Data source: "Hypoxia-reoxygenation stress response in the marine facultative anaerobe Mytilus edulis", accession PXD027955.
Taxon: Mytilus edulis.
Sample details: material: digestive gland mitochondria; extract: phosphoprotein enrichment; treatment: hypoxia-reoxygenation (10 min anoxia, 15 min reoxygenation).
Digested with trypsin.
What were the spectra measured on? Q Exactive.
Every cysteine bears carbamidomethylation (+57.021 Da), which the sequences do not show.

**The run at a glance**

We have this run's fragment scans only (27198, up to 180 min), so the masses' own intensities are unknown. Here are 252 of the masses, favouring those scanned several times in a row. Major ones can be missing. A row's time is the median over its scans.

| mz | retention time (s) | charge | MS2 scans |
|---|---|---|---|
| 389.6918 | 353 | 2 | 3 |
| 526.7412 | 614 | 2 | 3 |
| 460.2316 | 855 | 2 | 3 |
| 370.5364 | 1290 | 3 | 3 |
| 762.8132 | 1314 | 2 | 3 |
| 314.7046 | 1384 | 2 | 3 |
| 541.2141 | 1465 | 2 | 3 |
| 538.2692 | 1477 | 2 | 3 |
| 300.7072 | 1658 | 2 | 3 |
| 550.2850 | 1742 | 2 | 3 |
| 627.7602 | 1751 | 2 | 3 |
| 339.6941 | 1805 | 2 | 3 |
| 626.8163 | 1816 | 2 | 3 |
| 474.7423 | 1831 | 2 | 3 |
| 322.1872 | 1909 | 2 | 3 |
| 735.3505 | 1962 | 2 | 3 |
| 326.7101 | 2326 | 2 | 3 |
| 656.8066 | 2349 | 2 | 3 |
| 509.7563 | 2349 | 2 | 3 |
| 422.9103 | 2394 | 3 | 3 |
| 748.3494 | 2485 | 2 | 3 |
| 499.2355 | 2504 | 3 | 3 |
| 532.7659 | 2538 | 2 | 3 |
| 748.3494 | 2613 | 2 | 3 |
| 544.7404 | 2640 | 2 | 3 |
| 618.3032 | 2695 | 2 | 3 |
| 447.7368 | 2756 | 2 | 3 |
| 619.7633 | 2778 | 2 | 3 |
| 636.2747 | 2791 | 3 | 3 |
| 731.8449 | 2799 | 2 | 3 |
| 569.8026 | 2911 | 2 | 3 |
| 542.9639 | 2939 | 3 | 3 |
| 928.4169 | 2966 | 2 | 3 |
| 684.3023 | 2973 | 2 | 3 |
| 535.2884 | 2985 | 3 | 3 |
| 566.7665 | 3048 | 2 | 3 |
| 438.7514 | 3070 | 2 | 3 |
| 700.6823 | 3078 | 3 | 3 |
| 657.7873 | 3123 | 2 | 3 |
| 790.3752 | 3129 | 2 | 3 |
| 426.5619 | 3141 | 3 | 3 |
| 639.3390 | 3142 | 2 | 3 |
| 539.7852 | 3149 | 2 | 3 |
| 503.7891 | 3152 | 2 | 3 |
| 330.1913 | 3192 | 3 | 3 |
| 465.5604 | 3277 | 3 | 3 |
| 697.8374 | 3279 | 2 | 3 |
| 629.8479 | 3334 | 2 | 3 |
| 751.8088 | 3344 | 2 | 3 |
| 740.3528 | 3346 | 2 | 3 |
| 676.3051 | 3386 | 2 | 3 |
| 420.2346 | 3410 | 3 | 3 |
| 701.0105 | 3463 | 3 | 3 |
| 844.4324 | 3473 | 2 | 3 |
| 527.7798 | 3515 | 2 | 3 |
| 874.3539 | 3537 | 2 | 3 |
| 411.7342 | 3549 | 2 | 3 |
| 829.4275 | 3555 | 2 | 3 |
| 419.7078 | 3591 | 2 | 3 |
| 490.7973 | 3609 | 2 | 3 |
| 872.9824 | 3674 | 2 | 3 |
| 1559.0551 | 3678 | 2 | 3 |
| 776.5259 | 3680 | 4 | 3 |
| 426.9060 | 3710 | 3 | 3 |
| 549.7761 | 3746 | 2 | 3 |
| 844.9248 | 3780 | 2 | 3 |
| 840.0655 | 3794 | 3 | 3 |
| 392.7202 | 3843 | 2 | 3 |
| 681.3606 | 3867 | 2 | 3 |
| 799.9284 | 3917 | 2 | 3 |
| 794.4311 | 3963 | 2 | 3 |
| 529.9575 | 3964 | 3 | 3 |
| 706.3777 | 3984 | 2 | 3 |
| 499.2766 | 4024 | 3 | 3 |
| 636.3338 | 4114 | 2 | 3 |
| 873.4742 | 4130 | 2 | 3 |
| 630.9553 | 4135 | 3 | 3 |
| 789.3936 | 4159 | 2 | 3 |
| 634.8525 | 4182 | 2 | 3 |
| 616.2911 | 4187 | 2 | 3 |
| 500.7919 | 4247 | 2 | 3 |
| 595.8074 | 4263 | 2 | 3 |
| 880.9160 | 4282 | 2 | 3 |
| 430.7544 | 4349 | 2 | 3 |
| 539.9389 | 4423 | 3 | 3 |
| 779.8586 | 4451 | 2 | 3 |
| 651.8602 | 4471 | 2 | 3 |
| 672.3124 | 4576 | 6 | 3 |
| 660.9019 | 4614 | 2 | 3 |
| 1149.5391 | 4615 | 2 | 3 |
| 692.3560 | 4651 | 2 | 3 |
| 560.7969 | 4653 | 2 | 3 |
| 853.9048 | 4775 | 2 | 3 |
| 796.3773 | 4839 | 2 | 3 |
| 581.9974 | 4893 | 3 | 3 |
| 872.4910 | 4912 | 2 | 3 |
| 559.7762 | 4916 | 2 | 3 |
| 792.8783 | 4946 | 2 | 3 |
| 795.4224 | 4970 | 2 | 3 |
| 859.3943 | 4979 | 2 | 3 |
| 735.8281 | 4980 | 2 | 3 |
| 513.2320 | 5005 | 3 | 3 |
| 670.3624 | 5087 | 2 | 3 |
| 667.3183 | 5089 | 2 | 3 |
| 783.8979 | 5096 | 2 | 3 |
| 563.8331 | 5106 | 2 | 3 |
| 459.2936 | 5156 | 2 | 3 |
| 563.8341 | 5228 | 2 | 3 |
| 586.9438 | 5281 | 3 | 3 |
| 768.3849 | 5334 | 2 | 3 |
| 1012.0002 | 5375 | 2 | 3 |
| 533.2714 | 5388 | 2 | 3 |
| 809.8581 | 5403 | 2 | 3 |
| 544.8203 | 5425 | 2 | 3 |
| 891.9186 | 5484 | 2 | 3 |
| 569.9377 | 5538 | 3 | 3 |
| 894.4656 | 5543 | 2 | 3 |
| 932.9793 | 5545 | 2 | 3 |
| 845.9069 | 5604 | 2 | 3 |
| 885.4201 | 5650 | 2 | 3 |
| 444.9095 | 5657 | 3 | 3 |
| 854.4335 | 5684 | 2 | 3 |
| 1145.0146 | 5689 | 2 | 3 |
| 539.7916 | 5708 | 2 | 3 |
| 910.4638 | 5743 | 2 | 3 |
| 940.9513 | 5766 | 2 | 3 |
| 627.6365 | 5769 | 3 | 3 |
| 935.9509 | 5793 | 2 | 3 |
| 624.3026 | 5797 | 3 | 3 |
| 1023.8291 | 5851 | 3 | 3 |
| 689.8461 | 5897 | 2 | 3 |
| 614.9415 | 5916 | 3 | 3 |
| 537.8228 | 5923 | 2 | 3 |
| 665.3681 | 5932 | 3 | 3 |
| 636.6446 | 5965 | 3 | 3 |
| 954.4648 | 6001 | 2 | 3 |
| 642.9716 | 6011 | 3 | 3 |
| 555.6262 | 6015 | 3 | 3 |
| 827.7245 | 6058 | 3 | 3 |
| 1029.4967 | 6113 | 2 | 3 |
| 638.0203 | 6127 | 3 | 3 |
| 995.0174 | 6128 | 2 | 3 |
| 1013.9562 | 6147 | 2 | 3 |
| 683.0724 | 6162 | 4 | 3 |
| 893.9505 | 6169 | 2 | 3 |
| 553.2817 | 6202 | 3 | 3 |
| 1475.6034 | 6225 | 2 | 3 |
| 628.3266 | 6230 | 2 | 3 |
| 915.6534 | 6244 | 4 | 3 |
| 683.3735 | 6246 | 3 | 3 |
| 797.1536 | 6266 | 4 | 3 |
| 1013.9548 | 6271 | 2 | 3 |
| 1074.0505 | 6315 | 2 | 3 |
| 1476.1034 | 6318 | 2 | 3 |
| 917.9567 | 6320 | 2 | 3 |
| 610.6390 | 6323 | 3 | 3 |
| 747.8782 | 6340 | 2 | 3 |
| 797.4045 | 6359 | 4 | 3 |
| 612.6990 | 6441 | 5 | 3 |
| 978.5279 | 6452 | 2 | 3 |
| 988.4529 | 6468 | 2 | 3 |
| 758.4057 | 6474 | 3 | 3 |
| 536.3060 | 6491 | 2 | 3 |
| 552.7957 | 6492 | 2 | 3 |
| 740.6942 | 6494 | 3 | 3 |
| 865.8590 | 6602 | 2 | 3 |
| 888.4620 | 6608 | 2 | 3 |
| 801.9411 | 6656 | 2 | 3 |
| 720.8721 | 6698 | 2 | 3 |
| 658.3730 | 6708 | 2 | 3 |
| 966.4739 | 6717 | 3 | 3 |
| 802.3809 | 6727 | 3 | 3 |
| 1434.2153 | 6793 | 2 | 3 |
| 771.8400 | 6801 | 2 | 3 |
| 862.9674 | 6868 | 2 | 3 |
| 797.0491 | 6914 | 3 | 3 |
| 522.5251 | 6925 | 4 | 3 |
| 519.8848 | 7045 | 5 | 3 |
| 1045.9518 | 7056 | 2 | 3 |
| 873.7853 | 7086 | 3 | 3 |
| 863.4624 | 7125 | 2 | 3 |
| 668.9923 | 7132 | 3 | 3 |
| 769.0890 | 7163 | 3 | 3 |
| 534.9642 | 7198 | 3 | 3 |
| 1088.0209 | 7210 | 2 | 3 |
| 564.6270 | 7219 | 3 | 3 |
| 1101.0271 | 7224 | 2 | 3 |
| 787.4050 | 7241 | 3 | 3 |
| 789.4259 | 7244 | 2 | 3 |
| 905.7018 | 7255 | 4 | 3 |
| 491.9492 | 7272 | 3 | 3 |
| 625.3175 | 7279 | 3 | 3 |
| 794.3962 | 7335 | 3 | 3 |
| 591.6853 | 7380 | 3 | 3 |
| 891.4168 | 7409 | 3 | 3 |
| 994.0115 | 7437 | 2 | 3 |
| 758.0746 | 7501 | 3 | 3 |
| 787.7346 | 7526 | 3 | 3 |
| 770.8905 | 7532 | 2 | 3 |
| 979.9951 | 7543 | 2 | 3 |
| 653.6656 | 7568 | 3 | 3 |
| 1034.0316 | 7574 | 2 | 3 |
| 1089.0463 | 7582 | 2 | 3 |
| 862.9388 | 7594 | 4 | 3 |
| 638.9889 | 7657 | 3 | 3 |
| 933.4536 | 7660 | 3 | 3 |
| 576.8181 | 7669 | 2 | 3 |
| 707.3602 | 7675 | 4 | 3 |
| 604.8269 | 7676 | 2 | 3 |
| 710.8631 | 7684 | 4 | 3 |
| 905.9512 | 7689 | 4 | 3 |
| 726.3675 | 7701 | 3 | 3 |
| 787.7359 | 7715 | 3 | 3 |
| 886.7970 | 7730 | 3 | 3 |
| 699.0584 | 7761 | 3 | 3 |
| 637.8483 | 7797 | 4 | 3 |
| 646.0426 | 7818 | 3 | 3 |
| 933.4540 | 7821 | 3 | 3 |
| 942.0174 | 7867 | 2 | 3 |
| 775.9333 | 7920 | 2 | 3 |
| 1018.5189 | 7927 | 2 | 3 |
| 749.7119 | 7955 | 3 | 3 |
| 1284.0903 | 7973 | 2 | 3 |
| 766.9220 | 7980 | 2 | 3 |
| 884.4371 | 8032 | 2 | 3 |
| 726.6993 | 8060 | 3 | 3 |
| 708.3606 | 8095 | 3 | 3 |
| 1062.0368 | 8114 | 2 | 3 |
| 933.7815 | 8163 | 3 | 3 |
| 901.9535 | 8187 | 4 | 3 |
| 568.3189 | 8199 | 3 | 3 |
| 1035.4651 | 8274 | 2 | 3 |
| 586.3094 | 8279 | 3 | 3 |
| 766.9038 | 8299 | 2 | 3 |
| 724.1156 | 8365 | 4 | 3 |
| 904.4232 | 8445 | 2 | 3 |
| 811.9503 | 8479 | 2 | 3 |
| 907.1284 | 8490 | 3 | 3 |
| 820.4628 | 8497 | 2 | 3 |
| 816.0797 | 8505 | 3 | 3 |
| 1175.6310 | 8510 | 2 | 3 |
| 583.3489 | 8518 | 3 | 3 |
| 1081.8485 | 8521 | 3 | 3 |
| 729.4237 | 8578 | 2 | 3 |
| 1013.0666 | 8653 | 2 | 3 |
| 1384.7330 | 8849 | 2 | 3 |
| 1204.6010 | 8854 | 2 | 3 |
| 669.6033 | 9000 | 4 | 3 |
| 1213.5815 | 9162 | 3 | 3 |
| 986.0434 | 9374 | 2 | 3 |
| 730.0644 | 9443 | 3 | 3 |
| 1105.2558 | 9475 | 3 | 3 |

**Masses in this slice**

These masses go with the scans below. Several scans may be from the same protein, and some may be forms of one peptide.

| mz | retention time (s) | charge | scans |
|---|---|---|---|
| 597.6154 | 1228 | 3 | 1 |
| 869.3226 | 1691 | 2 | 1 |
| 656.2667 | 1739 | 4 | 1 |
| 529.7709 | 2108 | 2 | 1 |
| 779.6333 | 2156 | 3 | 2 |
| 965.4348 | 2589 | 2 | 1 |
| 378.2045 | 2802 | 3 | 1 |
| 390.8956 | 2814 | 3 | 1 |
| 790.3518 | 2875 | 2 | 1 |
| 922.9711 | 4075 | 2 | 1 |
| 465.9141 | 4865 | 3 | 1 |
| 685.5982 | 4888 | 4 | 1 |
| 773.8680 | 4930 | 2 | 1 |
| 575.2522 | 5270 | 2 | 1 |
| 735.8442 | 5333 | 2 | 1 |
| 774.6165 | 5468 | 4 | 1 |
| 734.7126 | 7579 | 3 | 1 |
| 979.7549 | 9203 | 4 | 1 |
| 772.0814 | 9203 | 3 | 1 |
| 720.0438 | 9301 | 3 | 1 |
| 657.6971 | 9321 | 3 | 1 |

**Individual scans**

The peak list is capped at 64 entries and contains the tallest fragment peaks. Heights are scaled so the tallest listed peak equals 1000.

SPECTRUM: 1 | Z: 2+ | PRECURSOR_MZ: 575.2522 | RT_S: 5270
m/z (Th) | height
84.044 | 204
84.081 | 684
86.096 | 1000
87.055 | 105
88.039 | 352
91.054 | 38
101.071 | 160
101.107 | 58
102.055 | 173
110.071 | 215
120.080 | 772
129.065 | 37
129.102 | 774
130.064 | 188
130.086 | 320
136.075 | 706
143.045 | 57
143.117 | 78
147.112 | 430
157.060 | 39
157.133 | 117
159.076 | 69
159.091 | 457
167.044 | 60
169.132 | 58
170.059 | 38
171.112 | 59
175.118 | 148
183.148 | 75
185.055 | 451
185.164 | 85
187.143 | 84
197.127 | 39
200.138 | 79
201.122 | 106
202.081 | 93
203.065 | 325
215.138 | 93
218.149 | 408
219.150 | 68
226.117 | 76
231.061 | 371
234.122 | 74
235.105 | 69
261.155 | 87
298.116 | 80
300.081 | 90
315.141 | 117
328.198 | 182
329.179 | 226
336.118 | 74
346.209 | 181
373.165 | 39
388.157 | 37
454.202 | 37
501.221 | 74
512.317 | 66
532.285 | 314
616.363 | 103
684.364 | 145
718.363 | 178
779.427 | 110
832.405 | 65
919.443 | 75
Candidate: DDSNWWQAK - firm, 99%
Protein: Glutathione synthetase (MEDL_14301, A0A8S3QSP1)
Ion assignments:
- 147.112: y1
- 218.149: y2
- 346.209: y3
- 532.285: y4
- 718.363: y5
- 832.405: y6
- 919.443: y7
- 231.061: b2
- 129.102: y1-H2O
- 130.086: y1-NH3
- 200.138: y2-H2O
- 201.122: y2-NH3
- 328.198: y3-H2O
- 329.179: y3-NH3
- 300.081: b3-H2O
- 88.039: a1
- 203.065: a2
- 388.157: SNW internal
- 501.221: WWQ internal
- 84.044: imm. Q-NH3
- 84.081: imm. K-NH3
- 87.055: imm. N
- 101.071: imm. Q
- 101.107: imm. K
- 159.091: imm. W
- 219.150: y2 iso1

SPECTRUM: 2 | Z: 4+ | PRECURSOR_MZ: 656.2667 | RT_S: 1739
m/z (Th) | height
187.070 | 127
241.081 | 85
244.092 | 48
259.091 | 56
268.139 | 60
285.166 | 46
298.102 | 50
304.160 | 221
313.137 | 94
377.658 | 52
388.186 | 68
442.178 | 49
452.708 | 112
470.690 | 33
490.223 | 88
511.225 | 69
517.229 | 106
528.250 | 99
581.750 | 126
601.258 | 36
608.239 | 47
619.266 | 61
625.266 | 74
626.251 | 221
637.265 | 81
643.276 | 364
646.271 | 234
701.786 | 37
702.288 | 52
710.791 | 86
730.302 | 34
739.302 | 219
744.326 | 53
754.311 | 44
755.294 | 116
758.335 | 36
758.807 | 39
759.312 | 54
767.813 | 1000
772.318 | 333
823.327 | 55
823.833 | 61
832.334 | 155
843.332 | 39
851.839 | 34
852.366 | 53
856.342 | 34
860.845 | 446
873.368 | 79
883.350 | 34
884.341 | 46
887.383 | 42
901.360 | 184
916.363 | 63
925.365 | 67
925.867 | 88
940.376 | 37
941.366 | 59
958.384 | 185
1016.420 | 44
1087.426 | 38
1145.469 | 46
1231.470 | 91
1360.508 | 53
Candidate: QRQDDEEGEGGEEEEEREGEER via the M+1 peak - firm, 99%
Protein: YBX1 (MEDL_41175, A0A8S3TBN4)
Ion assignments:
- 304.160: y2
- 490.223: y4
- 619.266: y5
- 388.186: y6²⁺
- 452.708: y7²⁺
- 517.229: y8²⁺
- 581.750: y9²⁺
- 646.271: y10²⁺
- 710.791: y11²⁺
- 739.302: y12²⁺
- 767.813: y13²⁺
- 832.334: y14²⁺
- 860.845: y15²⁺
- 925.365: y16²⁺
- 285.166: b2
- 528.250: b4
- 643.276: b5
- 772.318: b6
- 901.360: b7
- 958.384: b8
- 1087.426: b9
- 601.258: y5-H2O
- 758.335: y6-NH3
- 887.383: y7-NH3
- 1016.420: y8-NH3
- 1145.469: y9-NH3
- 637.265: y10-H2O²⁺
- 701.786: y11-H2O²⁺
- 758.807: y13-H2O²⁺
- 823.327: y14-H2O²⁺
- 851.839: y15-H2O²⁺
- 916.363: y16-H2O²⁺
- 268.139: b2-NH3
- 511.225: b4-NH3
- 625.266: b5-H2O
- 626.251: b5-NH3
- 313.137: b5-H2O²⁺
- 754.311: b6-H2O
- 755.294: b6-NH3
- 377.658: b6-H2O²⁺
- 883.350: b7-H2O
- 884.341: b7-NH3
- 442.178: b7-H2O²⁺
- 940.376: b8-H2O
- 470.690: b8-H2O²⁺
- 744.326: a6
- 873.368: a7
- 187.070: EG internal
- 241.081: EE-H2O internal
- 244.092: QD internal
- 259.091: EE internal
- 702.288: y11-H2O²⁺ iso1
- 759.312: y13-H2O²⁺ iso1
- 823.833: y14-H2O²⁺ iso1
- 925.867: y16²⁺ iso1

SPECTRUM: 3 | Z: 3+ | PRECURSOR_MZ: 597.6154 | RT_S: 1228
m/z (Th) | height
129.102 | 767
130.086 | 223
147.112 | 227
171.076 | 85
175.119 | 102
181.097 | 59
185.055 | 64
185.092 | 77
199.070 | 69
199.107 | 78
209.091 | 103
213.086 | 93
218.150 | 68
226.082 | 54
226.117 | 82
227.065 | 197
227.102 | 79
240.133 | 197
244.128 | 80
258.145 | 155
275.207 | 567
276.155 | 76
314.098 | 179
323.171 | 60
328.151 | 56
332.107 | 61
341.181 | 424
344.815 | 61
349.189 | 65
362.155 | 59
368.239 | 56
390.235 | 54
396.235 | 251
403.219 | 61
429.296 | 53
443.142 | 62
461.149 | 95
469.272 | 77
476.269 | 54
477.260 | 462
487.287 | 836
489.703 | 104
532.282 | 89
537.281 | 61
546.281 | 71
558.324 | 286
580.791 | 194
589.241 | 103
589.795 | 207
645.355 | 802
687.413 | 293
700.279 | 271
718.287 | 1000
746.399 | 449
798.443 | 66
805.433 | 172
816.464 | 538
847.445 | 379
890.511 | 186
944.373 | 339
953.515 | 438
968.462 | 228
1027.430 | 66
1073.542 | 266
Candidate: [+42.0106]-SDSEKEPETTSAPDKK - firm, 99%
Protein: YBX1 (MEDL_41175, A0A8S3TBN4)
Ion assignments:
- 147.112: y1
- 275.207: y2
- 390.235: y3
- 487.287: y4
- 558.324: y5
- 645.355: y6
- 746.399: y7
- 847.445: y8
- 1073.542: y10
- 537.281: y10²⁺
- 332.107: b3
- 461.149: b4
- 589.241: b5
- 718.287: b6
- 944.373: b8
- 129.102: y1-H2O
- 130.086: y1-NH3
- 469.272: y4-H2O
- 227.065: b2-H2O
- 314.098: b3-H2O
- 443.142: b4-H2O
- 700.279: b6-H2O
- 1027.430: b9-H2O
- 185.092: PD-CO internal
- 199.107: EP-CO internal
- 209.091: EP-H2O internal
- 213.086: PD internal
- 227.102: EP internal
- 240.133: EK-H2O internal
- 244.128: DK internal
- 258.145: EK internal
- 328.151: PET internal
- 341.181: PDK internal

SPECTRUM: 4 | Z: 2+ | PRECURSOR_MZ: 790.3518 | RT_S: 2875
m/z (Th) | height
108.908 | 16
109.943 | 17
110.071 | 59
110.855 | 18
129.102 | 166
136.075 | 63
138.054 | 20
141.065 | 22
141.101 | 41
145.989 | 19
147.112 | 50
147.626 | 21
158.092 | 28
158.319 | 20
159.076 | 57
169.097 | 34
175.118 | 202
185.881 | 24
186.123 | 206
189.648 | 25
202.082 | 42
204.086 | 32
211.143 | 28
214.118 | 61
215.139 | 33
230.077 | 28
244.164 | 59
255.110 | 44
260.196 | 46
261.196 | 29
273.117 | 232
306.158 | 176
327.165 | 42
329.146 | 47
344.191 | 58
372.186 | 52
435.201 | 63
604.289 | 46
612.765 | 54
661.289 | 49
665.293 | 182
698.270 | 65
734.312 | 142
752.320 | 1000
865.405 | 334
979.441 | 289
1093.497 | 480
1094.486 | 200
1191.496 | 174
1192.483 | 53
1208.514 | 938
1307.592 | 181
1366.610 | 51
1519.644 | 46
Candidate: ASNVDNNISTEEMR - firm, 99%
Protein: Resistance to inhibitors of cholinesterase protein 3 N-terminal domain-containing protein (MEDL_4343, A0A8S3Q385)
Ion assignments:
- 175.118: y1
- 306.158: y2
- 435.201: y3
- 665.293: y5
- 752.320: y6
- 865.405: y7
- 979.441: y8
- 1093.497: y9
- 1208.514: y10
- 1307.592: y11
- 159.076: b2
- 273.117: b3
- 372.186: b4
- 158.092: y1-NH3
- 734.312: y6-H2O
- 1191.496: y10-NH3
- 141.065: b2-H2O
- 255.110: b3-H2O
- 698.270: b7-NH3
- 344.191: a4
- 186.123: NV-CO internal
- 202.082: SN internal
- 214.118: NV internal
- 230.077: DN internal
- 329.146: NVD internal

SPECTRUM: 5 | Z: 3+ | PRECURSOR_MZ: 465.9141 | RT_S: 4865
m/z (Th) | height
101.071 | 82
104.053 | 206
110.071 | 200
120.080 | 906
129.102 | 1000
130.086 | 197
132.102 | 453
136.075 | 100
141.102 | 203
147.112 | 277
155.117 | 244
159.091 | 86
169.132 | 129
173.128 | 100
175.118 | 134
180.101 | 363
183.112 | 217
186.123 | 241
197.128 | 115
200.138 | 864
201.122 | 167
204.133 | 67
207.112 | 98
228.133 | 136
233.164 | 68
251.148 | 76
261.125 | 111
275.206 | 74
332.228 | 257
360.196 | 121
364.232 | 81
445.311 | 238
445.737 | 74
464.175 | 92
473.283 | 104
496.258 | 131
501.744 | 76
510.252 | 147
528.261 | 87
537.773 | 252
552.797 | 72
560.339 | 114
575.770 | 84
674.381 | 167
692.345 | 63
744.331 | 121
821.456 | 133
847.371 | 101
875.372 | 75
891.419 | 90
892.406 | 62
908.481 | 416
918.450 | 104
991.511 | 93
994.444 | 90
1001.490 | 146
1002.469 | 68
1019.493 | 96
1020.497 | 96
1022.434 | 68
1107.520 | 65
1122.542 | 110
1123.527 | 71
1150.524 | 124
Candidate: unassigned

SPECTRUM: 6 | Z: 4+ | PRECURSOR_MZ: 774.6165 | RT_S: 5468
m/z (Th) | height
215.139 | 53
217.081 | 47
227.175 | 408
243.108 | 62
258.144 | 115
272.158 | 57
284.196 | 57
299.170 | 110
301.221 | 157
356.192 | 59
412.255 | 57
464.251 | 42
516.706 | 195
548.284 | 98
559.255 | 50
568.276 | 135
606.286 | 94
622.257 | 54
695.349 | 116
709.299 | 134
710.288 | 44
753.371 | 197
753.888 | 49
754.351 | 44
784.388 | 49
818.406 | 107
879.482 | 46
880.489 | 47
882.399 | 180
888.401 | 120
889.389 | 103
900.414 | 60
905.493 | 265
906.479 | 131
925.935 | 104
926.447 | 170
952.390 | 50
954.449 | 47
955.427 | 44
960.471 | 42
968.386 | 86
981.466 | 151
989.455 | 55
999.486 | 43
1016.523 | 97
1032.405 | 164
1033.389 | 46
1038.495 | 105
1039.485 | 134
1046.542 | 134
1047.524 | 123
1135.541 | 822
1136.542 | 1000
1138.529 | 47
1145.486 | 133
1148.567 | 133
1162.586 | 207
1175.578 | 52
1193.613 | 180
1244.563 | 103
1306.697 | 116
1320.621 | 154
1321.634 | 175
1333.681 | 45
Candidate: GPGM[+15.9949]TDRGEDLVSEETAGKDQPLFCLQK via the M+1 peak - fair, 75%; else GP[+15.9949]GMTDRGEDLVSEETAGKDQPLFCLQK via the M+1 peak - speculative, 10%
Protein: ARMC4 (MEDL_50782, A0A8S3U380)
Ion assignments, taking the likeliest candidate:
- 548.284: y4
- 695.349: y5
- 905.493: y7
- 1148.567: y9
- 1333.681: y11
- 925.935: y16²⁺
- 1032.405: b10
- 516.706: b10²⁺
- 1145.486: b11
- 1244.563: b12
- 258.144: y2-NH3
- 1016.523: y8-NH3

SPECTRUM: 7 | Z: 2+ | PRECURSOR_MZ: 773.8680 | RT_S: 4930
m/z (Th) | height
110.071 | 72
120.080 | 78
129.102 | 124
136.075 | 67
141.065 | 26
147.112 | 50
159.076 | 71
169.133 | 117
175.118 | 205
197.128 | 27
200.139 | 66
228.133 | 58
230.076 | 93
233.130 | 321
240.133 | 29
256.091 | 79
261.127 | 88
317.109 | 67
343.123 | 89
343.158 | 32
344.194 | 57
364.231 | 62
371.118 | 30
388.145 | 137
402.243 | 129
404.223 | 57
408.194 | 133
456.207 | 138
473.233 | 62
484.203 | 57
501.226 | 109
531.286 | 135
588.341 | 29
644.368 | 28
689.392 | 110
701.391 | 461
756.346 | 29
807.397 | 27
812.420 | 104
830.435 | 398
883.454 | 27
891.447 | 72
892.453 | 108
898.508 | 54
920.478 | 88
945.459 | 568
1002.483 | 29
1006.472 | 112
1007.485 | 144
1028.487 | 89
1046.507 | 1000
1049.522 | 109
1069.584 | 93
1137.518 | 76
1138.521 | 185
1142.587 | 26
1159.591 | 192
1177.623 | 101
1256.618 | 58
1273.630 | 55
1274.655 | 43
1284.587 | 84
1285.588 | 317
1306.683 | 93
Candidate: ASDNLTDEGLENLR - firm, 99%
Protein: RRAGC_D (MEDL_632, A0A8S3PP47)
Ion assignments:
- 175.118: y1
- 402.243: y3
- 531.286: y4
- 644.368: y5
- 701.391: y6
- 830.435: y7
- 945.459: y8
- 473.233: y8²⁺
- 1046.507: y9
- 1159.591: y10
- 1273.630: y11
- 159.076: b2
- 388.145: b4
- 501.226: b5
- 812.420: y7-H2O
- 1028.487: y9-H2O
- 141.065: b2-H2O
- 256.091: b3-H2O
- 371.118: b4-NH3
- 484.203: b5-NH3
- 200.139: NL-CO internal
- 228.133: NL internal
- 230.076: DN internal
- 317.109: SDN internal
- 343.158: DNL internal
Probably co-isolated: IQEKELEQVFER, 2+, precursor 774.40. Ions: y6 807.397, y7 920.478, y8 1049.522, y9 1177.623

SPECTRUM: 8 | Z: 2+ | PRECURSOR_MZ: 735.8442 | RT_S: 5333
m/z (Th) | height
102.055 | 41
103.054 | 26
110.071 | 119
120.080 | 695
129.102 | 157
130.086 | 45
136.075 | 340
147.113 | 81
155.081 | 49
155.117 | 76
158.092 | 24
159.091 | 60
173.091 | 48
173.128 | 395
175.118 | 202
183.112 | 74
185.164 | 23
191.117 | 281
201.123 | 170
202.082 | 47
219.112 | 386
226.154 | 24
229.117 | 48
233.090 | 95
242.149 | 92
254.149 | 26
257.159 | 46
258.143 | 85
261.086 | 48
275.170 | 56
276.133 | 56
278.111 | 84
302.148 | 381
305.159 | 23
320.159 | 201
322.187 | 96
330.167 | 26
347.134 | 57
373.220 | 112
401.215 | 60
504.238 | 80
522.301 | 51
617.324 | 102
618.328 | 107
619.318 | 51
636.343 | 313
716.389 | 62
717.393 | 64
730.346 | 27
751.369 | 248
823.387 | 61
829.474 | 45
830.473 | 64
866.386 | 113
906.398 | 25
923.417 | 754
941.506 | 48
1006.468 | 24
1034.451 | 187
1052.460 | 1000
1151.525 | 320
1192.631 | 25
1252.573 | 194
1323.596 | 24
Candidate: FATVEGDDNSIFR - firm, 99%
Protein: ARMC4 (MEDL_50782, A0A8S3U380)
Ion assignments:
- 175.118: y1
- 322.187: y2
- 522.301: y4
- 636.343: y5
- 751.369: y6
- 923.417: y8
- 1052.460: y9
- 1151.525: y10
- 1252.573: y11
- 219.112: b2
- 320.159: b3
- 158.092: y1-NH3
- 305.159: y2-NH3
- 618.328: y5-H2O
- 619.318: y5-NH3
- 906.398: y8-NH3
- 1034.451: y9-H2O
- 302.148: b3-H2O
- 401.215: b4-H2O
- 191.117: a2
- 155.081: AT-H2O internal
- 173.091: AT internal
- 173.128: TV-CO internal
- 183.112: TV-H2O internal
- 201.123: TV internal
- 202.082: NS internal
- 229.117: VE internal
- 330.167: TVE internal
- 102.055: imm. E
- 120.080: imm. F
Probably co-isolated: YNSFQLVLNDQK, 2+, precursor 734.88. Ions: y1 147.113, y2 275.170, b2 278.111, y4 504.238, y5 617.324, y6 716.389, y7 829.474

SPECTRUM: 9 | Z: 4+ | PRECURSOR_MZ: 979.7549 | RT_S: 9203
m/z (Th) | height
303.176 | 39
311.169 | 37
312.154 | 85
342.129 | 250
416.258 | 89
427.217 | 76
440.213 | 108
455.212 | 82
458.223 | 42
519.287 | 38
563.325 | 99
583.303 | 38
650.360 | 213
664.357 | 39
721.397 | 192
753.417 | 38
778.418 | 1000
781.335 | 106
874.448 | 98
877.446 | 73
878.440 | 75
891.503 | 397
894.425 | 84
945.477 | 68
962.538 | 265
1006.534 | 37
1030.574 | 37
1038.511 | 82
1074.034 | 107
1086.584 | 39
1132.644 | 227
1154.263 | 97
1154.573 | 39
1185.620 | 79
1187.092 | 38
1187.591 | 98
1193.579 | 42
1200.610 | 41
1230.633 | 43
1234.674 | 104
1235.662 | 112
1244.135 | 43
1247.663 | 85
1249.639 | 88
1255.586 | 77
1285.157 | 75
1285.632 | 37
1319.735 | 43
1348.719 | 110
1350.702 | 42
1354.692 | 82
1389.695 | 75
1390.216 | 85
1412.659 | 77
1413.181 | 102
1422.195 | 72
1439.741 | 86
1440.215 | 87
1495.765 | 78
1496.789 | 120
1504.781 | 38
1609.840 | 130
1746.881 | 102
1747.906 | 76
Candidate: QVTEPEDIKVAGYLNLAADAAHNFTDGLAIGASFLAGR - good, 90%
Protein: SLC39A7 (MEDL_18803, A0A8S3R576)
Ion assignments:
- 303.176: y3
- 416.258: y4
- 563.325: y5
- 650.360: y6
- 721.397: y7
- 778.418: y8
- 891.503: y9
- 962.538: y10
- 1132.644: y12
- 1247.663: y13
- 1348.719: y14
- 1495.765: y15
- 1609.840: y16
- 1746.881: y17
- 1187.092: y24²⁺
- 458.223: b4
- 1230.633: y13-NH3
- 311.169: b3-H2O
- 312.154: b3-NH3
- 440.213: b4-H2O
- 781.335: b7-H2O
- 894.425: b8-H2O
- 1249.639: b12-H2O
- 877.446: b16-NH3²⁺
- 1412.659: b27-NH3²⁺
- 342.129: PED internal
- 427.217: VTEP internal
- 455.212: PEDI internal
- 583.303: PEDIK internal
- 1187.591: y24²⁺ iso1

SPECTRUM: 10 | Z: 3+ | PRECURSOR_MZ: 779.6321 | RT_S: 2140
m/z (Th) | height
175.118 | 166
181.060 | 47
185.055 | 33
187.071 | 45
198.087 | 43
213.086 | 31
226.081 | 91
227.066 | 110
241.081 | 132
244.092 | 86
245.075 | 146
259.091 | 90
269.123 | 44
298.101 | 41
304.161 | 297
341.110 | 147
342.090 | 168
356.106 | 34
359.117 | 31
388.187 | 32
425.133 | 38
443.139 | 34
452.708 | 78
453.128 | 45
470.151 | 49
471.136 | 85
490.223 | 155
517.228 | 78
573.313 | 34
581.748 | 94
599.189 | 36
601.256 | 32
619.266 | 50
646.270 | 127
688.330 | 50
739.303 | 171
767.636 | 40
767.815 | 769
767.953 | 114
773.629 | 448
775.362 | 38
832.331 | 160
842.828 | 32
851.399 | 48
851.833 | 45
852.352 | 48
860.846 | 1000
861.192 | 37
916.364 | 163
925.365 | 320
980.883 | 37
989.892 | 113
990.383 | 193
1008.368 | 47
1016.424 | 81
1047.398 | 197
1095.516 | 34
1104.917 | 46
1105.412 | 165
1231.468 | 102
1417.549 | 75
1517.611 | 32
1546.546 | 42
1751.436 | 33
Candidate: QDDEEGEGGEEEEEREGEER - firm, 99%
Protein: YBX1 (MEDL_41175, A0A8S3TBN4)
Ion assignments:
- 175.118: y1
- 304.161: y2
- 490.223: y4
- 619.266: y5
- 775.362: y6
- 388.187: y6²⁺
- 452.708: y7²⁺
- 517.228: y8²⁺
- 581.748: y9²⁺
- 646.270: y10²⁺
- 739.303: y12²⁺
- 767.815: y13²⁺
- 832.331: y14²⁺
- 860.846: y15²⁺
- 925.365: y16²⁺
- 989.892: y17²⁺
- 1047.398: y18²⁺
- 1104.917: y19²⁺
- 244.092: b2
- 359.117: b3
- 601.256: y5-H2O
- 1016.424: y8-NH3
- 851.833: y15-H2O²⁺
- 916.364: y16-H2O²⁺
- 980.883: y17-H2O²⁺
- 226.081: b2-H2O
- 227.066: b2-NH3
- 341.110: b3-H2O
- 342.090: b3-NH3
- 470.151: b4-H2O
- 471.136: b4-NH3
- 599.189: b5-H2O
- 1008.368: b18-H2O²⁺
- 773.629: parent-H2O³⁺
- 187.071: EG internal
- 241.081: EE-H2O internal
- 245.075: DE internal
- 259.091: EE internal

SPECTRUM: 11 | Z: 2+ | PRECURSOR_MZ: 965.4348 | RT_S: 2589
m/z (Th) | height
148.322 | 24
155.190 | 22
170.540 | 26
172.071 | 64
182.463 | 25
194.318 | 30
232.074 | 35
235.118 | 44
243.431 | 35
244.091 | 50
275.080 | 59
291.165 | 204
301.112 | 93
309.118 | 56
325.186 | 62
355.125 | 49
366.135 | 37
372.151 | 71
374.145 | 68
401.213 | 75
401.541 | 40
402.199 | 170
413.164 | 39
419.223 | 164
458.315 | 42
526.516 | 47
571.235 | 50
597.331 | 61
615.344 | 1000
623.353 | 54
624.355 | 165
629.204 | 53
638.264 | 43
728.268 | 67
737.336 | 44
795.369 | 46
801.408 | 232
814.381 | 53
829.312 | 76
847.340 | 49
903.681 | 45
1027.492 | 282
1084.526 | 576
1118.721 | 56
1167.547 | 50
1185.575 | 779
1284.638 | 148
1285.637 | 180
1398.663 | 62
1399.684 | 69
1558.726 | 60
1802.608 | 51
Candidate: GNEACNVTGPEGEPVQGSK - firm, 99%
Protein: YBX1 (MEDL_41175, A0A8S3TBN4)
Ion assignments:
- 291.165: y3
- 419.223: y4
- 615.344: y6
- 801.408: y8
- 1027.492: y10
- 1084.526: y11
- 1185.575: y12
- 1284.638: y13
- 1398.663: y14
- 1558.726: y15
- 172.071: b2
- 301.112: b3
- 372.151: b4
- 401.213: y4-H2O
- 402.199: y4-NH3
- 597.331: y6-H2O
- 1167.547: y12-H2O
- 355.125: b4-NH3
- 629.204: b6-NH3
- 728.268: b7-NH3
- 829.312: b8-NH3
- 232.074: AC internal
- 244.091: NE internal
- 275.080: CN internal
- 325.186: PVQ internal
- 413.164: PEGE internal
- 1285.637: y13 iso1

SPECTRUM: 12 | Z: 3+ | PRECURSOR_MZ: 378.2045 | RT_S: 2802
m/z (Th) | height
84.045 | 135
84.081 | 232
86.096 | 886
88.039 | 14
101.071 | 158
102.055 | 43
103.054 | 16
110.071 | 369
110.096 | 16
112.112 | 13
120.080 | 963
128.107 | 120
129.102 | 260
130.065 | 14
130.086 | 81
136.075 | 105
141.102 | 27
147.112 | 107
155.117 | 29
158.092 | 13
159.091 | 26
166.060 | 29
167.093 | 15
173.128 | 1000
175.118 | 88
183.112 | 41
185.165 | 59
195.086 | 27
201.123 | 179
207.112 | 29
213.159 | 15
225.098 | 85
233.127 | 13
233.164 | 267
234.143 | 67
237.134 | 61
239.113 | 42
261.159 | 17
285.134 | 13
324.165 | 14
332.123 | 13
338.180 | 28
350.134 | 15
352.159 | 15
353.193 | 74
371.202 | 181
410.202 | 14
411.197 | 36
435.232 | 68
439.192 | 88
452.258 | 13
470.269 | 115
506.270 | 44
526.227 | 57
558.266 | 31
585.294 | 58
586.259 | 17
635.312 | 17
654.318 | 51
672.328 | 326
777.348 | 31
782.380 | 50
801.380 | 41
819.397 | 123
Candidate: VTIFFYTNK - speculative, 35%; else SIIDEWKNK - speculative, 15%; else something unlisted - tentative, 50%
Protein: Uncharacterized protein (MEDL_6729, A0A8S3QAC9), if the peptide is right
Ion assignments, taking the likeliest candidate:
- 147.112: y1
- 261.159: y2
- 672.328: y5
- 819.397: y6
- 410.202: y6²⁺
- 201.123: b2
- 129.102: y1-H2O
- 130.086: y1-NH3
- 654.318: y5-H2O
- 801.380: y6-H2O
- 183.112: b2-H2O
- 173.128: a2
- 526.227: FYTN internal
- 84.081: imm. K-NH3
- 86.096: imm. L/I
- 120.080: imm. F
- 136.075: imm. Y

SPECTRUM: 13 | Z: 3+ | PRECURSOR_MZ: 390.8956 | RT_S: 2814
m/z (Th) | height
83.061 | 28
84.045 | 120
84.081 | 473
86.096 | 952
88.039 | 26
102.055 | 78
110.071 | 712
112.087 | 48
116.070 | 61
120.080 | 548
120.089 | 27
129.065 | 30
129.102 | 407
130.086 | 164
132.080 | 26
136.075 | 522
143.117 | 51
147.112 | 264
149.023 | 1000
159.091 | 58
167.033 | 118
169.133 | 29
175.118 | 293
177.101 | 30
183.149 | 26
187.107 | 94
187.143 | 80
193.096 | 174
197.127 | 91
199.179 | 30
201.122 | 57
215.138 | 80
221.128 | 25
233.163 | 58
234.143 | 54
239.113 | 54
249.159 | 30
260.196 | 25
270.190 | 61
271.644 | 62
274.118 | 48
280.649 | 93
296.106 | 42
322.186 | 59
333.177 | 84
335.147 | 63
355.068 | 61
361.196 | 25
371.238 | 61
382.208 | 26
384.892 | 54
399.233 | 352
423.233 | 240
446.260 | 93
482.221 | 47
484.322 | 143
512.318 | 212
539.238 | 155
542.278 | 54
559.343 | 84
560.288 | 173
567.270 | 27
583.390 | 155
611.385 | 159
Candidate: RLEIVHTFR - firm, 99%
Protein: EFR3 (MEDL_44806, A0A8S3TF11)
Ion assignments:
- 175.118: y1
- 322.186: y2
- 423.233: y3
- 560.288: y4
- 280.649: y4²⁺
- 270.190: b2
- 399.233: b3
- 512.318: b4
- 611.385: b5
- 542.278: y4-H2O
- 271.644: y4-H2O²⁺
- 382.208: b3-NH3
- 371.238: a3
- 484.322: a4
- 583.390: a5
- 384.892: parent-H2O³⁺
- 239.113: HT internal
- 84.045: imm. E-H2O
- 86.096: imm. L/I
- 102.055: imm. E
- 110.071: imm. H
- 112.087: imm. R-NH3
- 120.080: imm. F

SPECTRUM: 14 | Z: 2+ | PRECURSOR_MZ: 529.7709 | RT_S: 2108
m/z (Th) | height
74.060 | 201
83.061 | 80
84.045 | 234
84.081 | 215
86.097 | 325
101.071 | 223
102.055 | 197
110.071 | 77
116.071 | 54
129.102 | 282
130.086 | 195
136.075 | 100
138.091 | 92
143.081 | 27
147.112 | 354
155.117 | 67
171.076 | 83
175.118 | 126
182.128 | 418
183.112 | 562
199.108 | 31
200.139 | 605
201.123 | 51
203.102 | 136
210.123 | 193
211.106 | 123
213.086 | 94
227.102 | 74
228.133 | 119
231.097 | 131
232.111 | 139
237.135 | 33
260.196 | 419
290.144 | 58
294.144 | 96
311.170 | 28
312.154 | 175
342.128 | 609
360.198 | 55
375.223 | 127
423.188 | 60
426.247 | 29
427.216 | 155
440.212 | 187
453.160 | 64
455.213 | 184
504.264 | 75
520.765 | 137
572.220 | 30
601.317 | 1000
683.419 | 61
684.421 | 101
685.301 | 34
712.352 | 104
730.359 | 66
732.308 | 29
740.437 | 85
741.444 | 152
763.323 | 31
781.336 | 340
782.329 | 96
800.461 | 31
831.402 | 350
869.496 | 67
Candidate: QVTEPEDIK - firm, 99%
Protein: SLC39A7 (MEDL_18803, A0A8S3R576)
Ion assignments:
- 147.112: y1
- 260.196: y2
- 375.223: y3
- 504.264: y4
- 601.317: y5
- 730.359: y6
- 831.402: y7
- 228.133: b2
- 129.102: y1-H2O
- 130.086: y1-NH3
- 712.352: y6-H2O
- 210.123: b2-H2O
- 211.106: b2-NH3
- 311.170: b3-H2O
- 312.154: b3-NH3
- 440.212: b4-H2O
- 781.336: b7-H2O
- 101.071: a1
- 200.139: a2
- 520.765: parent-H2O²⁺
- 183.112: VT-H2O internal
- 199.108: EP-CO internal
- 201.123: VT internal
- 203.102: TE-CO internal
- 213.086: TE-H2O internal
- 227.102: EP internal
- 231.097: TE internal
- 342.128: PED internal
- 427.216: VTEP internal
- 455.213: PEDI internal
- 74.060: imm. T
- 84.045: imm. E-H2O
- 84.081: imm. K-NH3
- 86.097: imm. L/I
- 102.055: imm. E

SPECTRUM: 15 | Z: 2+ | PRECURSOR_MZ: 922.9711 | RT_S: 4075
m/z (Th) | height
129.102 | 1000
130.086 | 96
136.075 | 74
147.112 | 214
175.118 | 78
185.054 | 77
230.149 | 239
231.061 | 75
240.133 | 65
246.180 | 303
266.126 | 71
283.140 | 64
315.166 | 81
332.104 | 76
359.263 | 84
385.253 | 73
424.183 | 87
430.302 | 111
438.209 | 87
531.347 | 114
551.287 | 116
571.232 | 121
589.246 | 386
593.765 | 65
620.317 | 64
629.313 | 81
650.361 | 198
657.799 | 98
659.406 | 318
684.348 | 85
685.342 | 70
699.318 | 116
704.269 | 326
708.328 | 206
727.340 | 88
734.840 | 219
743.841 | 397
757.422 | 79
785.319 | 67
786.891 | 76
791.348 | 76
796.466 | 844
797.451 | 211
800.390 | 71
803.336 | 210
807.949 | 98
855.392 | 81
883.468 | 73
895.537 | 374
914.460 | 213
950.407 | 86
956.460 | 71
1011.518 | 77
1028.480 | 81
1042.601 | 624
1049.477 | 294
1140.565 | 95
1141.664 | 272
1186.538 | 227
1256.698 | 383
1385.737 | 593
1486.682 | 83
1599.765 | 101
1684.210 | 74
Candidate: DDTKEDVFVHQTAIVK - firm, 99%
Protein: YBX1 (MEDL_41175, A0A8S3TBN4)
Ion assignments:
- 147.112: y1
- 246.180: y2
- 359.263: y3
- 430.302: y4
- 531.347: y5
- 659.406: y6
- 796.466: y7
- 895.537: y8
- 1042.601: y9
- 1141.664: y10
- 1256.698: y11
- 1385.737: y12
- 757.422: y13²⁺
- 807.949: y14²⁺
- 231.061: b2
- 332.104: b3
- 589.246: b5
- 704.269: b6
- 803.336: b7
- 950.407: b8
- 1049.477: b9
- 1186.538: b10
- 593.765: b10²⁺
- 657.799: b11²⁺
- 708.328: b12²⁺
- 1486.682: b13
- 743.841: b13²⁺
- 1599.765: b14
- 800.390: b14²⁺
- 129.102: y1-H2O
- 130.086: y1-NH3
- 571.232: b5-H2O
- 785.319: b7-H2O
- 699.318: b12-H2O²⁺
- 734.840: b13-H2O²⁺
- 914.460: parent-NH3²⁺
- 230.149: TK internal
- 266.126: HQ internal
- 438.209: HQTA internal

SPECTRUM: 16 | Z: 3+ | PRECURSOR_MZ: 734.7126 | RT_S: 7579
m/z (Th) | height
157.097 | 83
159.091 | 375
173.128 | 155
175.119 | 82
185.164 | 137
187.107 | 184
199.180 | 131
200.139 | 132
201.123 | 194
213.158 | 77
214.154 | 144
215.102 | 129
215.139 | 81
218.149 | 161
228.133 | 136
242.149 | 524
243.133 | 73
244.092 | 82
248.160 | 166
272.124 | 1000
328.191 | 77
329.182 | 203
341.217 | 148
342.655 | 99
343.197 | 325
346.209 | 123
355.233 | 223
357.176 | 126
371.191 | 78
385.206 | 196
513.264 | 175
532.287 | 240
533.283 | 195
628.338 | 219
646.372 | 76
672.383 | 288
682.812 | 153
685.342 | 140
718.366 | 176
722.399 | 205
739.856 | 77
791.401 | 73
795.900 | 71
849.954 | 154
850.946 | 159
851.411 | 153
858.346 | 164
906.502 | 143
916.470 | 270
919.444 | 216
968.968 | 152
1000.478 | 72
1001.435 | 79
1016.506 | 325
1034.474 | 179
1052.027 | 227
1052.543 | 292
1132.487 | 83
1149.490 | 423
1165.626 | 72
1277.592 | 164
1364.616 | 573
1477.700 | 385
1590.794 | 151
Against scan 1, the neutral mass is about 1052.63 Da heavier. Shared peaks include that scan's y2, y3, y4, y5 and y7.
Candidate: VGDVLQIISKDDSNWWQAK - firm, 99%
Protein: Glutathione synthetase (MEDL_14301, A0A8S3QSP1)
Ion assignments:
- 218.149: y2
- 346.209: y3
- 532.287: y4
- 718.366: y5
- 919.444: y7
- 1034.474: y8
- 1149.490: y9
- 1277.592: y10
- 1364.616: y11
- 682.812: y11²⁺
- 1477.700: y12
- 1590.794: y13
- 795.900: y13²⁺
- 916.470: y15²⁺
- 1052.027: y18²⁺
- 157.097: b2
- 272.124: b3
- 371.191: b4
- 200.139: y2-H2O
- 201.123: y2-NH3
- 329.182: y3-NH3
- 851.411: y14-NH3²⁺
- 343.197: a4
- 185.164: VL-CO internal
- 187.107: DV-CO internal
- 213.158: VL internal
- 214.154: LQ-CO internal
- 215.102: DV internal
- 242.149: LQ internal
- 341.217: VLQ internal
- 355.233: LQI internal
- 385.206: GDVL internal
- 159.091: imm. W

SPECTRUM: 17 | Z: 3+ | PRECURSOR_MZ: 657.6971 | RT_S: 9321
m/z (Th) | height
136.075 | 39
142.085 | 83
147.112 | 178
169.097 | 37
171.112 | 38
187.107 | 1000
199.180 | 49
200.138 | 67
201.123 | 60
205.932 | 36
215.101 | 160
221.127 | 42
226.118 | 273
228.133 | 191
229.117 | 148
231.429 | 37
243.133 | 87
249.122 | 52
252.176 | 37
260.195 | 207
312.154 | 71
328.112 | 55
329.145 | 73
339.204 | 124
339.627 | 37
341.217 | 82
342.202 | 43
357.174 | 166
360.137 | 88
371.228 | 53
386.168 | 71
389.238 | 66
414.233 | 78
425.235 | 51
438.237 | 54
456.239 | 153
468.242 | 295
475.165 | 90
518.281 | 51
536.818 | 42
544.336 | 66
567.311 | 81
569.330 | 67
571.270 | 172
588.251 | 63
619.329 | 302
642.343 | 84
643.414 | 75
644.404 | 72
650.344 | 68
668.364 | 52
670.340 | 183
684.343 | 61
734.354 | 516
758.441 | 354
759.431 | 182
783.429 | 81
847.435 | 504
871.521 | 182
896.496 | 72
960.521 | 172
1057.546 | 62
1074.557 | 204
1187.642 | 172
Candidate: DVGGLEVLINLLDTEEIK via the M+1 peak - firm, 99%
Protein: ARMC4 (MEDL_50782, A0A8S3U380)
Ion assignments:
- 147.112: y1
- 260.195: y2
- 389.238: y3
- 518.281: y4
- 619.329: y5
- 734.354: y6
- 847.435: y7
- 960.521: y8
- 1074.557: y9
- 1187.642: y10
- 215.101: b2
- 329.145: b4
- 571.270: b6
- 670.340: b7
- 783.429: b8
- 896.496: b9
- 371.228: y3-H2O
- 1057.546: y9-NH3
- 187.107: a2
- 642.343: a7
- 171.112: GL internal
- 200.138: IN-CO internal
- 201.123: EV-CO internal
- 228.133: IN internal
- 229.117: EV internal
- 243.133: LE internal
- 341.217: LIN internal
- 342.202: LEV internal
- 357.174: GGLE internal
- 360.137: TEE internal
- 475.165: DTEE internal

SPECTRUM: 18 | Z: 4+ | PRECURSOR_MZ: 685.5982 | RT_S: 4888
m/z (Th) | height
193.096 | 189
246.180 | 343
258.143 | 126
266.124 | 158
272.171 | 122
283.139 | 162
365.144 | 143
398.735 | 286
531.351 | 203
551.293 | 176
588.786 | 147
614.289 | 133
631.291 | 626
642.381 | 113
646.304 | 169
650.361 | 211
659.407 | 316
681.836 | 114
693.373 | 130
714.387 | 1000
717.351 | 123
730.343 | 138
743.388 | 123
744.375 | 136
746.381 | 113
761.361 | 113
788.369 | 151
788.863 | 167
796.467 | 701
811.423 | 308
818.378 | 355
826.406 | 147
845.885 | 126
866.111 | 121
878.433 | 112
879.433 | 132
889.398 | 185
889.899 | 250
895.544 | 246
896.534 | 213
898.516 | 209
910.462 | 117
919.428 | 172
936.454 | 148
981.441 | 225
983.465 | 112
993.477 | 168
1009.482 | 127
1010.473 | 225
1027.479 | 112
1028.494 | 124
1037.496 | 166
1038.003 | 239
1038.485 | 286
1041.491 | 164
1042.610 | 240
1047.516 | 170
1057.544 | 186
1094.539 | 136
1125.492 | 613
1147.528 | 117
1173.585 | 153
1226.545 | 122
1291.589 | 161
Compared with scan 15, this peptide measures about 894.44 Da heavier. The peaks in common include that scan's y2, y5, y6, y7, y8 and y9. Shifted by that mass: scan 15's b2 to 1125.492 (b10 here), b3 to 1226.545 (b11 here).
Candidate: SGYGFINRDDTKEDVFVHQTAIVK - firm, 99%
Protein: YBX1 (MEDL_41175, A0A8S3TBN4)
Ion assignments:
- 246.180: y2
- 531.351: y5
- 659.407: y6
- 796.467: y7
- 398.735: y7²⁺
- 895.544: y8
- 1042.610: y9
- 693.373: y12²⁺
- 743.388: y19³⁺
- 811.423: y21³⁺
- 365.144: b4
- 1010.473: b9
- 1125.492: b10
- 1226.545: b11
- 642.381: y6-NH3

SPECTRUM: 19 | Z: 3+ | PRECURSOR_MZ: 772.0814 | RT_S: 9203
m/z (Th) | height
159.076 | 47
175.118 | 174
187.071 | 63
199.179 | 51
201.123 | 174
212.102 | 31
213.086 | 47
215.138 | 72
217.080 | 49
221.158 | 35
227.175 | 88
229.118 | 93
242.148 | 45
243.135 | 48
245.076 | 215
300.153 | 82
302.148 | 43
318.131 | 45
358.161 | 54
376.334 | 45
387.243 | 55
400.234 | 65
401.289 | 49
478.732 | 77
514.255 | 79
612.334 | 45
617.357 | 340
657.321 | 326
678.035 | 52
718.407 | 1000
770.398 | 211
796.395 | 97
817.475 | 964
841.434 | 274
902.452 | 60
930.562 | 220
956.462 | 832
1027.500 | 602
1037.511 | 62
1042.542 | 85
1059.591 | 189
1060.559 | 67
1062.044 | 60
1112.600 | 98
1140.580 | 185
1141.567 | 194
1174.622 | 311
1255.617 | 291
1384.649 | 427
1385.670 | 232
Candidate: RLEEELADALDELVTSEILR - good, 90%
Protein: GPAT1_2 (MEDL_51170, A0A8S3TXP2)
Ion assignments:
- 175.118: y1
- 401.289: y3
- 617.357: y5
- 718.407: y6
- 817.475: y7
- 930.562: y8
- 1059.591: y9
- 1174.622: y10
- 657.321: b5
- 770.398: b6
- 841.434: b7
- 956.462: b8
- 478.732: b8²⁺
- 1027.500: b9
- 514.255: b9²⁺
- 1140.580: b10
- 1255.617: b11
- 1384.649: b12
- 400.234: y7-H2O²⁺
- 1062.044: b19-NH3²⁺
- 159.076: AD-CO internal
- 187.071: AD internal
- 199.179: IL-CO internal
- 201.123: VT internal
- 215.138: LE-CO internal
- 217.080: SE internal
- 227.175: IL internal
- 229.118: LD internal
- 243.135: LE internal
- 245.076: DE internal
- 300.153: LAD internal
- 358.161: LDE internal

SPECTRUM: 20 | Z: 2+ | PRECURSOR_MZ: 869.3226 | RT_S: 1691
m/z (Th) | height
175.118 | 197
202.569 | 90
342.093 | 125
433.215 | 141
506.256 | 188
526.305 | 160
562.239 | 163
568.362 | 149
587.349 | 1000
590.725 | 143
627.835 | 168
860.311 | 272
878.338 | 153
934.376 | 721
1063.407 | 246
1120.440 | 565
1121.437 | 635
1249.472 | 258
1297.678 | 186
Candidate: QDDEEGEGGEEEEER via the M+1 peak - good, 90%
Protein: YBX1 (MEDL_41175, A0A8S3TBN4)
Ion assignments:
- 175.118: y1
- 562.239: y4
- 934.376: y8
- 1063.407: y9
- 1120.440: y10
- 1249.472: y11
- 342.093: b3-NH3
- 860.311: parent-NH3²⁺
- 1121.437: y10 iso1

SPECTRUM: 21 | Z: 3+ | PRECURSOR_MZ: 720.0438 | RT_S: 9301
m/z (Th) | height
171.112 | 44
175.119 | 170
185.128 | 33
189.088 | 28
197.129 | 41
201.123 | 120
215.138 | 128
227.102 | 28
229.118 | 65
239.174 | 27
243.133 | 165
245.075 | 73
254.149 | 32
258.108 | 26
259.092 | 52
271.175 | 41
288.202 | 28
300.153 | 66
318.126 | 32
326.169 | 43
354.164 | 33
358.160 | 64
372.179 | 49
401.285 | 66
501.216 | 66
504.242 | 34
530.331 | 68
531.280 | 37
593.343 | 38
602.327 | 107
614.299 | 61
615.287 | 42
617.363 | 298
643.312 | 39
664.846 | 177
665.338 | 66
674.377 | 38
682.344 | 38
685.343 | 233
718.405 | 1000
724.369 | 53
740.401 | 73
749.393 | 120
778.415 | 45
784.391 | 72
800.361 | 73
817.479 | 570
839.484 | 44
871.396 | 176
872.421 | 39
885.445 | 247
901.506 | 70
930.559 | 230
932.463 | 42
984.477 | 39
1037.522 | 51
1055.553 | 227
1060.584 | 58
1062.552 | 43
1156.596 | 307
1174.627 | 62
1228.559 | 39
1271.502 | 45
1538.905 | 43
Compared with scan 19, this peptide measures about 156.11 Da lighter. Shared peaks include scan 19's y1, y3, y5, y6, y7, y8 and y10. Moved by the same mass: that scan's b5 to 501.216 (b4 here), b6 to 614.299 (b5 here), b8 to 800.361 (b7 here), b9 to 871.396 (b8 here), b10 to 984.477 (b9 here).
Candidate: LEEELADALDELVTSEILR - firm, 99%
Protein: GPAT1_2 (MEDL_51170, A0A8S3TXP2)
Ion assignments:
- 175.119: y1
- 288.202: y2
- 401.285: y3
- 530.331: y4
- 617.363: y5
- 718.405: y6
- 817.479: y7
- 930.559: y8
- 1174.627: y10
- 682.344: y18³⁺
- 243.133: b2
- 372.179: b3
- 501.216: b4
- 614.299: b5
- 685.343: b6
- 800.361: b7
- 871.396: b8
- 984.477: b9
- 1228.559: b11
- 271.175: y2-NH3
- 885.445: y16-NH3²⁺
- 354.164: b3-H2O
- 215.138: a2
- 185.128: LA internal
- 189.088: TS internal
- 201.123: VT internal
- 229.118: LD internal
- 245.075: DE internal
- 258.108: ADA internal
- 259.092: EE internal
- 300.153: LAD internal
- 318.126: TSE internal
- 358.160: LDE internal

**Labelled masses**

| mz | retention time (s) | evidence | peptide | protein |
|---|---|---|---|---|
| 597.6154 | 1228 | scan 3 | [+42.0106]-SDSEKEPETTSAPDKK | YBX1 (A0A8S3TBN4) |
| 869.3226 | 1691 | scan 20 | QDDEEGEGGEEEEER via the M+1 peak | YBX1 (A0A8S3TBN4) |
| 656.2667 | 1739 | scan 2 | QRQDDEEGEGGEEEEEREGEER via the M+1 peak | YBX1 (A0A8S3TBN4) |
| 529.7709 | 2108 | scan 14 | QVTEPEDIK | SLC39A7 (A0A8S3R576) |
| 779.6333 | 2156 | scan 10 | QDDEEGEGGEEEEEREGEER | YBX1 (A0A8S3TBN4) |
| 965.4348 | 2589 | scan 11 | GNEACNVTGPEGEPVQGSK | YBX1 (A0A8S3TBN4) |
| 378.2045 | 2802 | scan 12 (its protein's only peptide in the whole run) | VTIFFYTNK (only a guess) | Uncharacterized protein (A0A8S3QAC9), if the peptide is right (rests on one peptide) |
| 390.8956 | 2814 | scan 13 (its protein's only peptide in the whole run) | RLEIVHTFR | EFR3 (A0A8S3TF11) (rests on one peptide) |
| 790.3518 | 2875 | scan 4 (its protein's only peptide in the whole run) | ASNVDNNISTEEMR | Resistance to inhibitors of cholinesterase protein 3 N-terminal domain-containing protein (A0A8S3Q385) (rests on one peptide) |
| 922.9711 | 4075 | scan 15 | DDTKEDVFVHQTAIVK | YBX1 (A0A8S3TBN4) |
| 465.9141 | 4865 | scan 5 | unknown | - |
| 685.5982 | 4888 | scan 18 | SGYGFINRDDTKEDVFVHQTAIVK | YBX1 (A0A8S3TBN4) |
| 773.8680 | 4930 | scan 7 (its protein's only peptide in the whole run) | ASDNLTDEGLENLR | RRAGC_D (A0A8S3PP47) (rests on one peptide) |
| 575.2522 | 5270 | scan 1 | DDSNWWQAK | Glutathione synthetase (A0A8S3QSP1) |
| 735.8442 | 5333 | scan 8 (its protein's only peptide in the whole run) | FATVEGDDNSIFR | ARMC4 (A0A8S3U380) (rests on one peptide) |
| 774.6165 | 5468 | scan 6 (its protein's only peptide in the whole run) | GPGM[+15.9949]TDRGEDLVSEETAGKDQPLFCLQK via the M+1 peak (site uncertain) | ARMC4 (A0A8S3U380) (rests on one peptide) |
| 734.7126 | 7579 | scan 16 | VGDVLQIISKDDSNWWQAK | Glutathione synthetase (A0A8S3QSP1) |
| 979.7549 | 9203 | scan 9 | QVTEPEDIKVAGYLNLAADAAHNFTDGLAIGASFLAGR | SLC39A7 (A0A8S3R576) |
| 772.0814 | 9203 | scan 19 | RLEEELADALDELVTSEILR | GPAT1_2 (A0A8S3TXP2) |
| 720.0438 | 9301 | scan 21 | LEEELADALDELVTSEILR | GPAT1_2 (A0A8S3TXP2) |
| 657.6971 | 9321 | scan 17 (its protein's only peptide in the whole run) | DVGGLEVLINLLDTEEIK via the M+1 peak | ARMC4 (A0A8S3U380) (rests on one peptide) |

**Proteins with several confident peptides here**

- Scans 1 and 16: 2 peptides of Glutathione synthetase (MEDL_14301, A0A8S3QSP1). These scans cover residues 488-506 of its 557 residues.
- Scans 2, 3, 10, 11, 15, 18 and 20: 7 peptides of YBX1 (MEDL_41175, A0A8S3TBN4). These scans cover residues 2-17, 34-57, 83-101 and 130-151 of its 284 residues.
- Scans 6, 8 and 17: 3 peptides of ARMC4 (MEDL_50782, A0A8S3U380). These scans cover residues 71-98, 148-160 and 486-503 of its 525 residues.
- Scans 9 and 14: 2 peptides of SLC39A7 (MEDL_18803, A0A8S3R576). These scans cover residues 274-311 of its 428 residues.
- Scans 19 and 21: 2 peptides of GPAT1_2 (MEDL_51170, A0A8S3TXP2). These scans cover residues 368-387 of its 464 residues.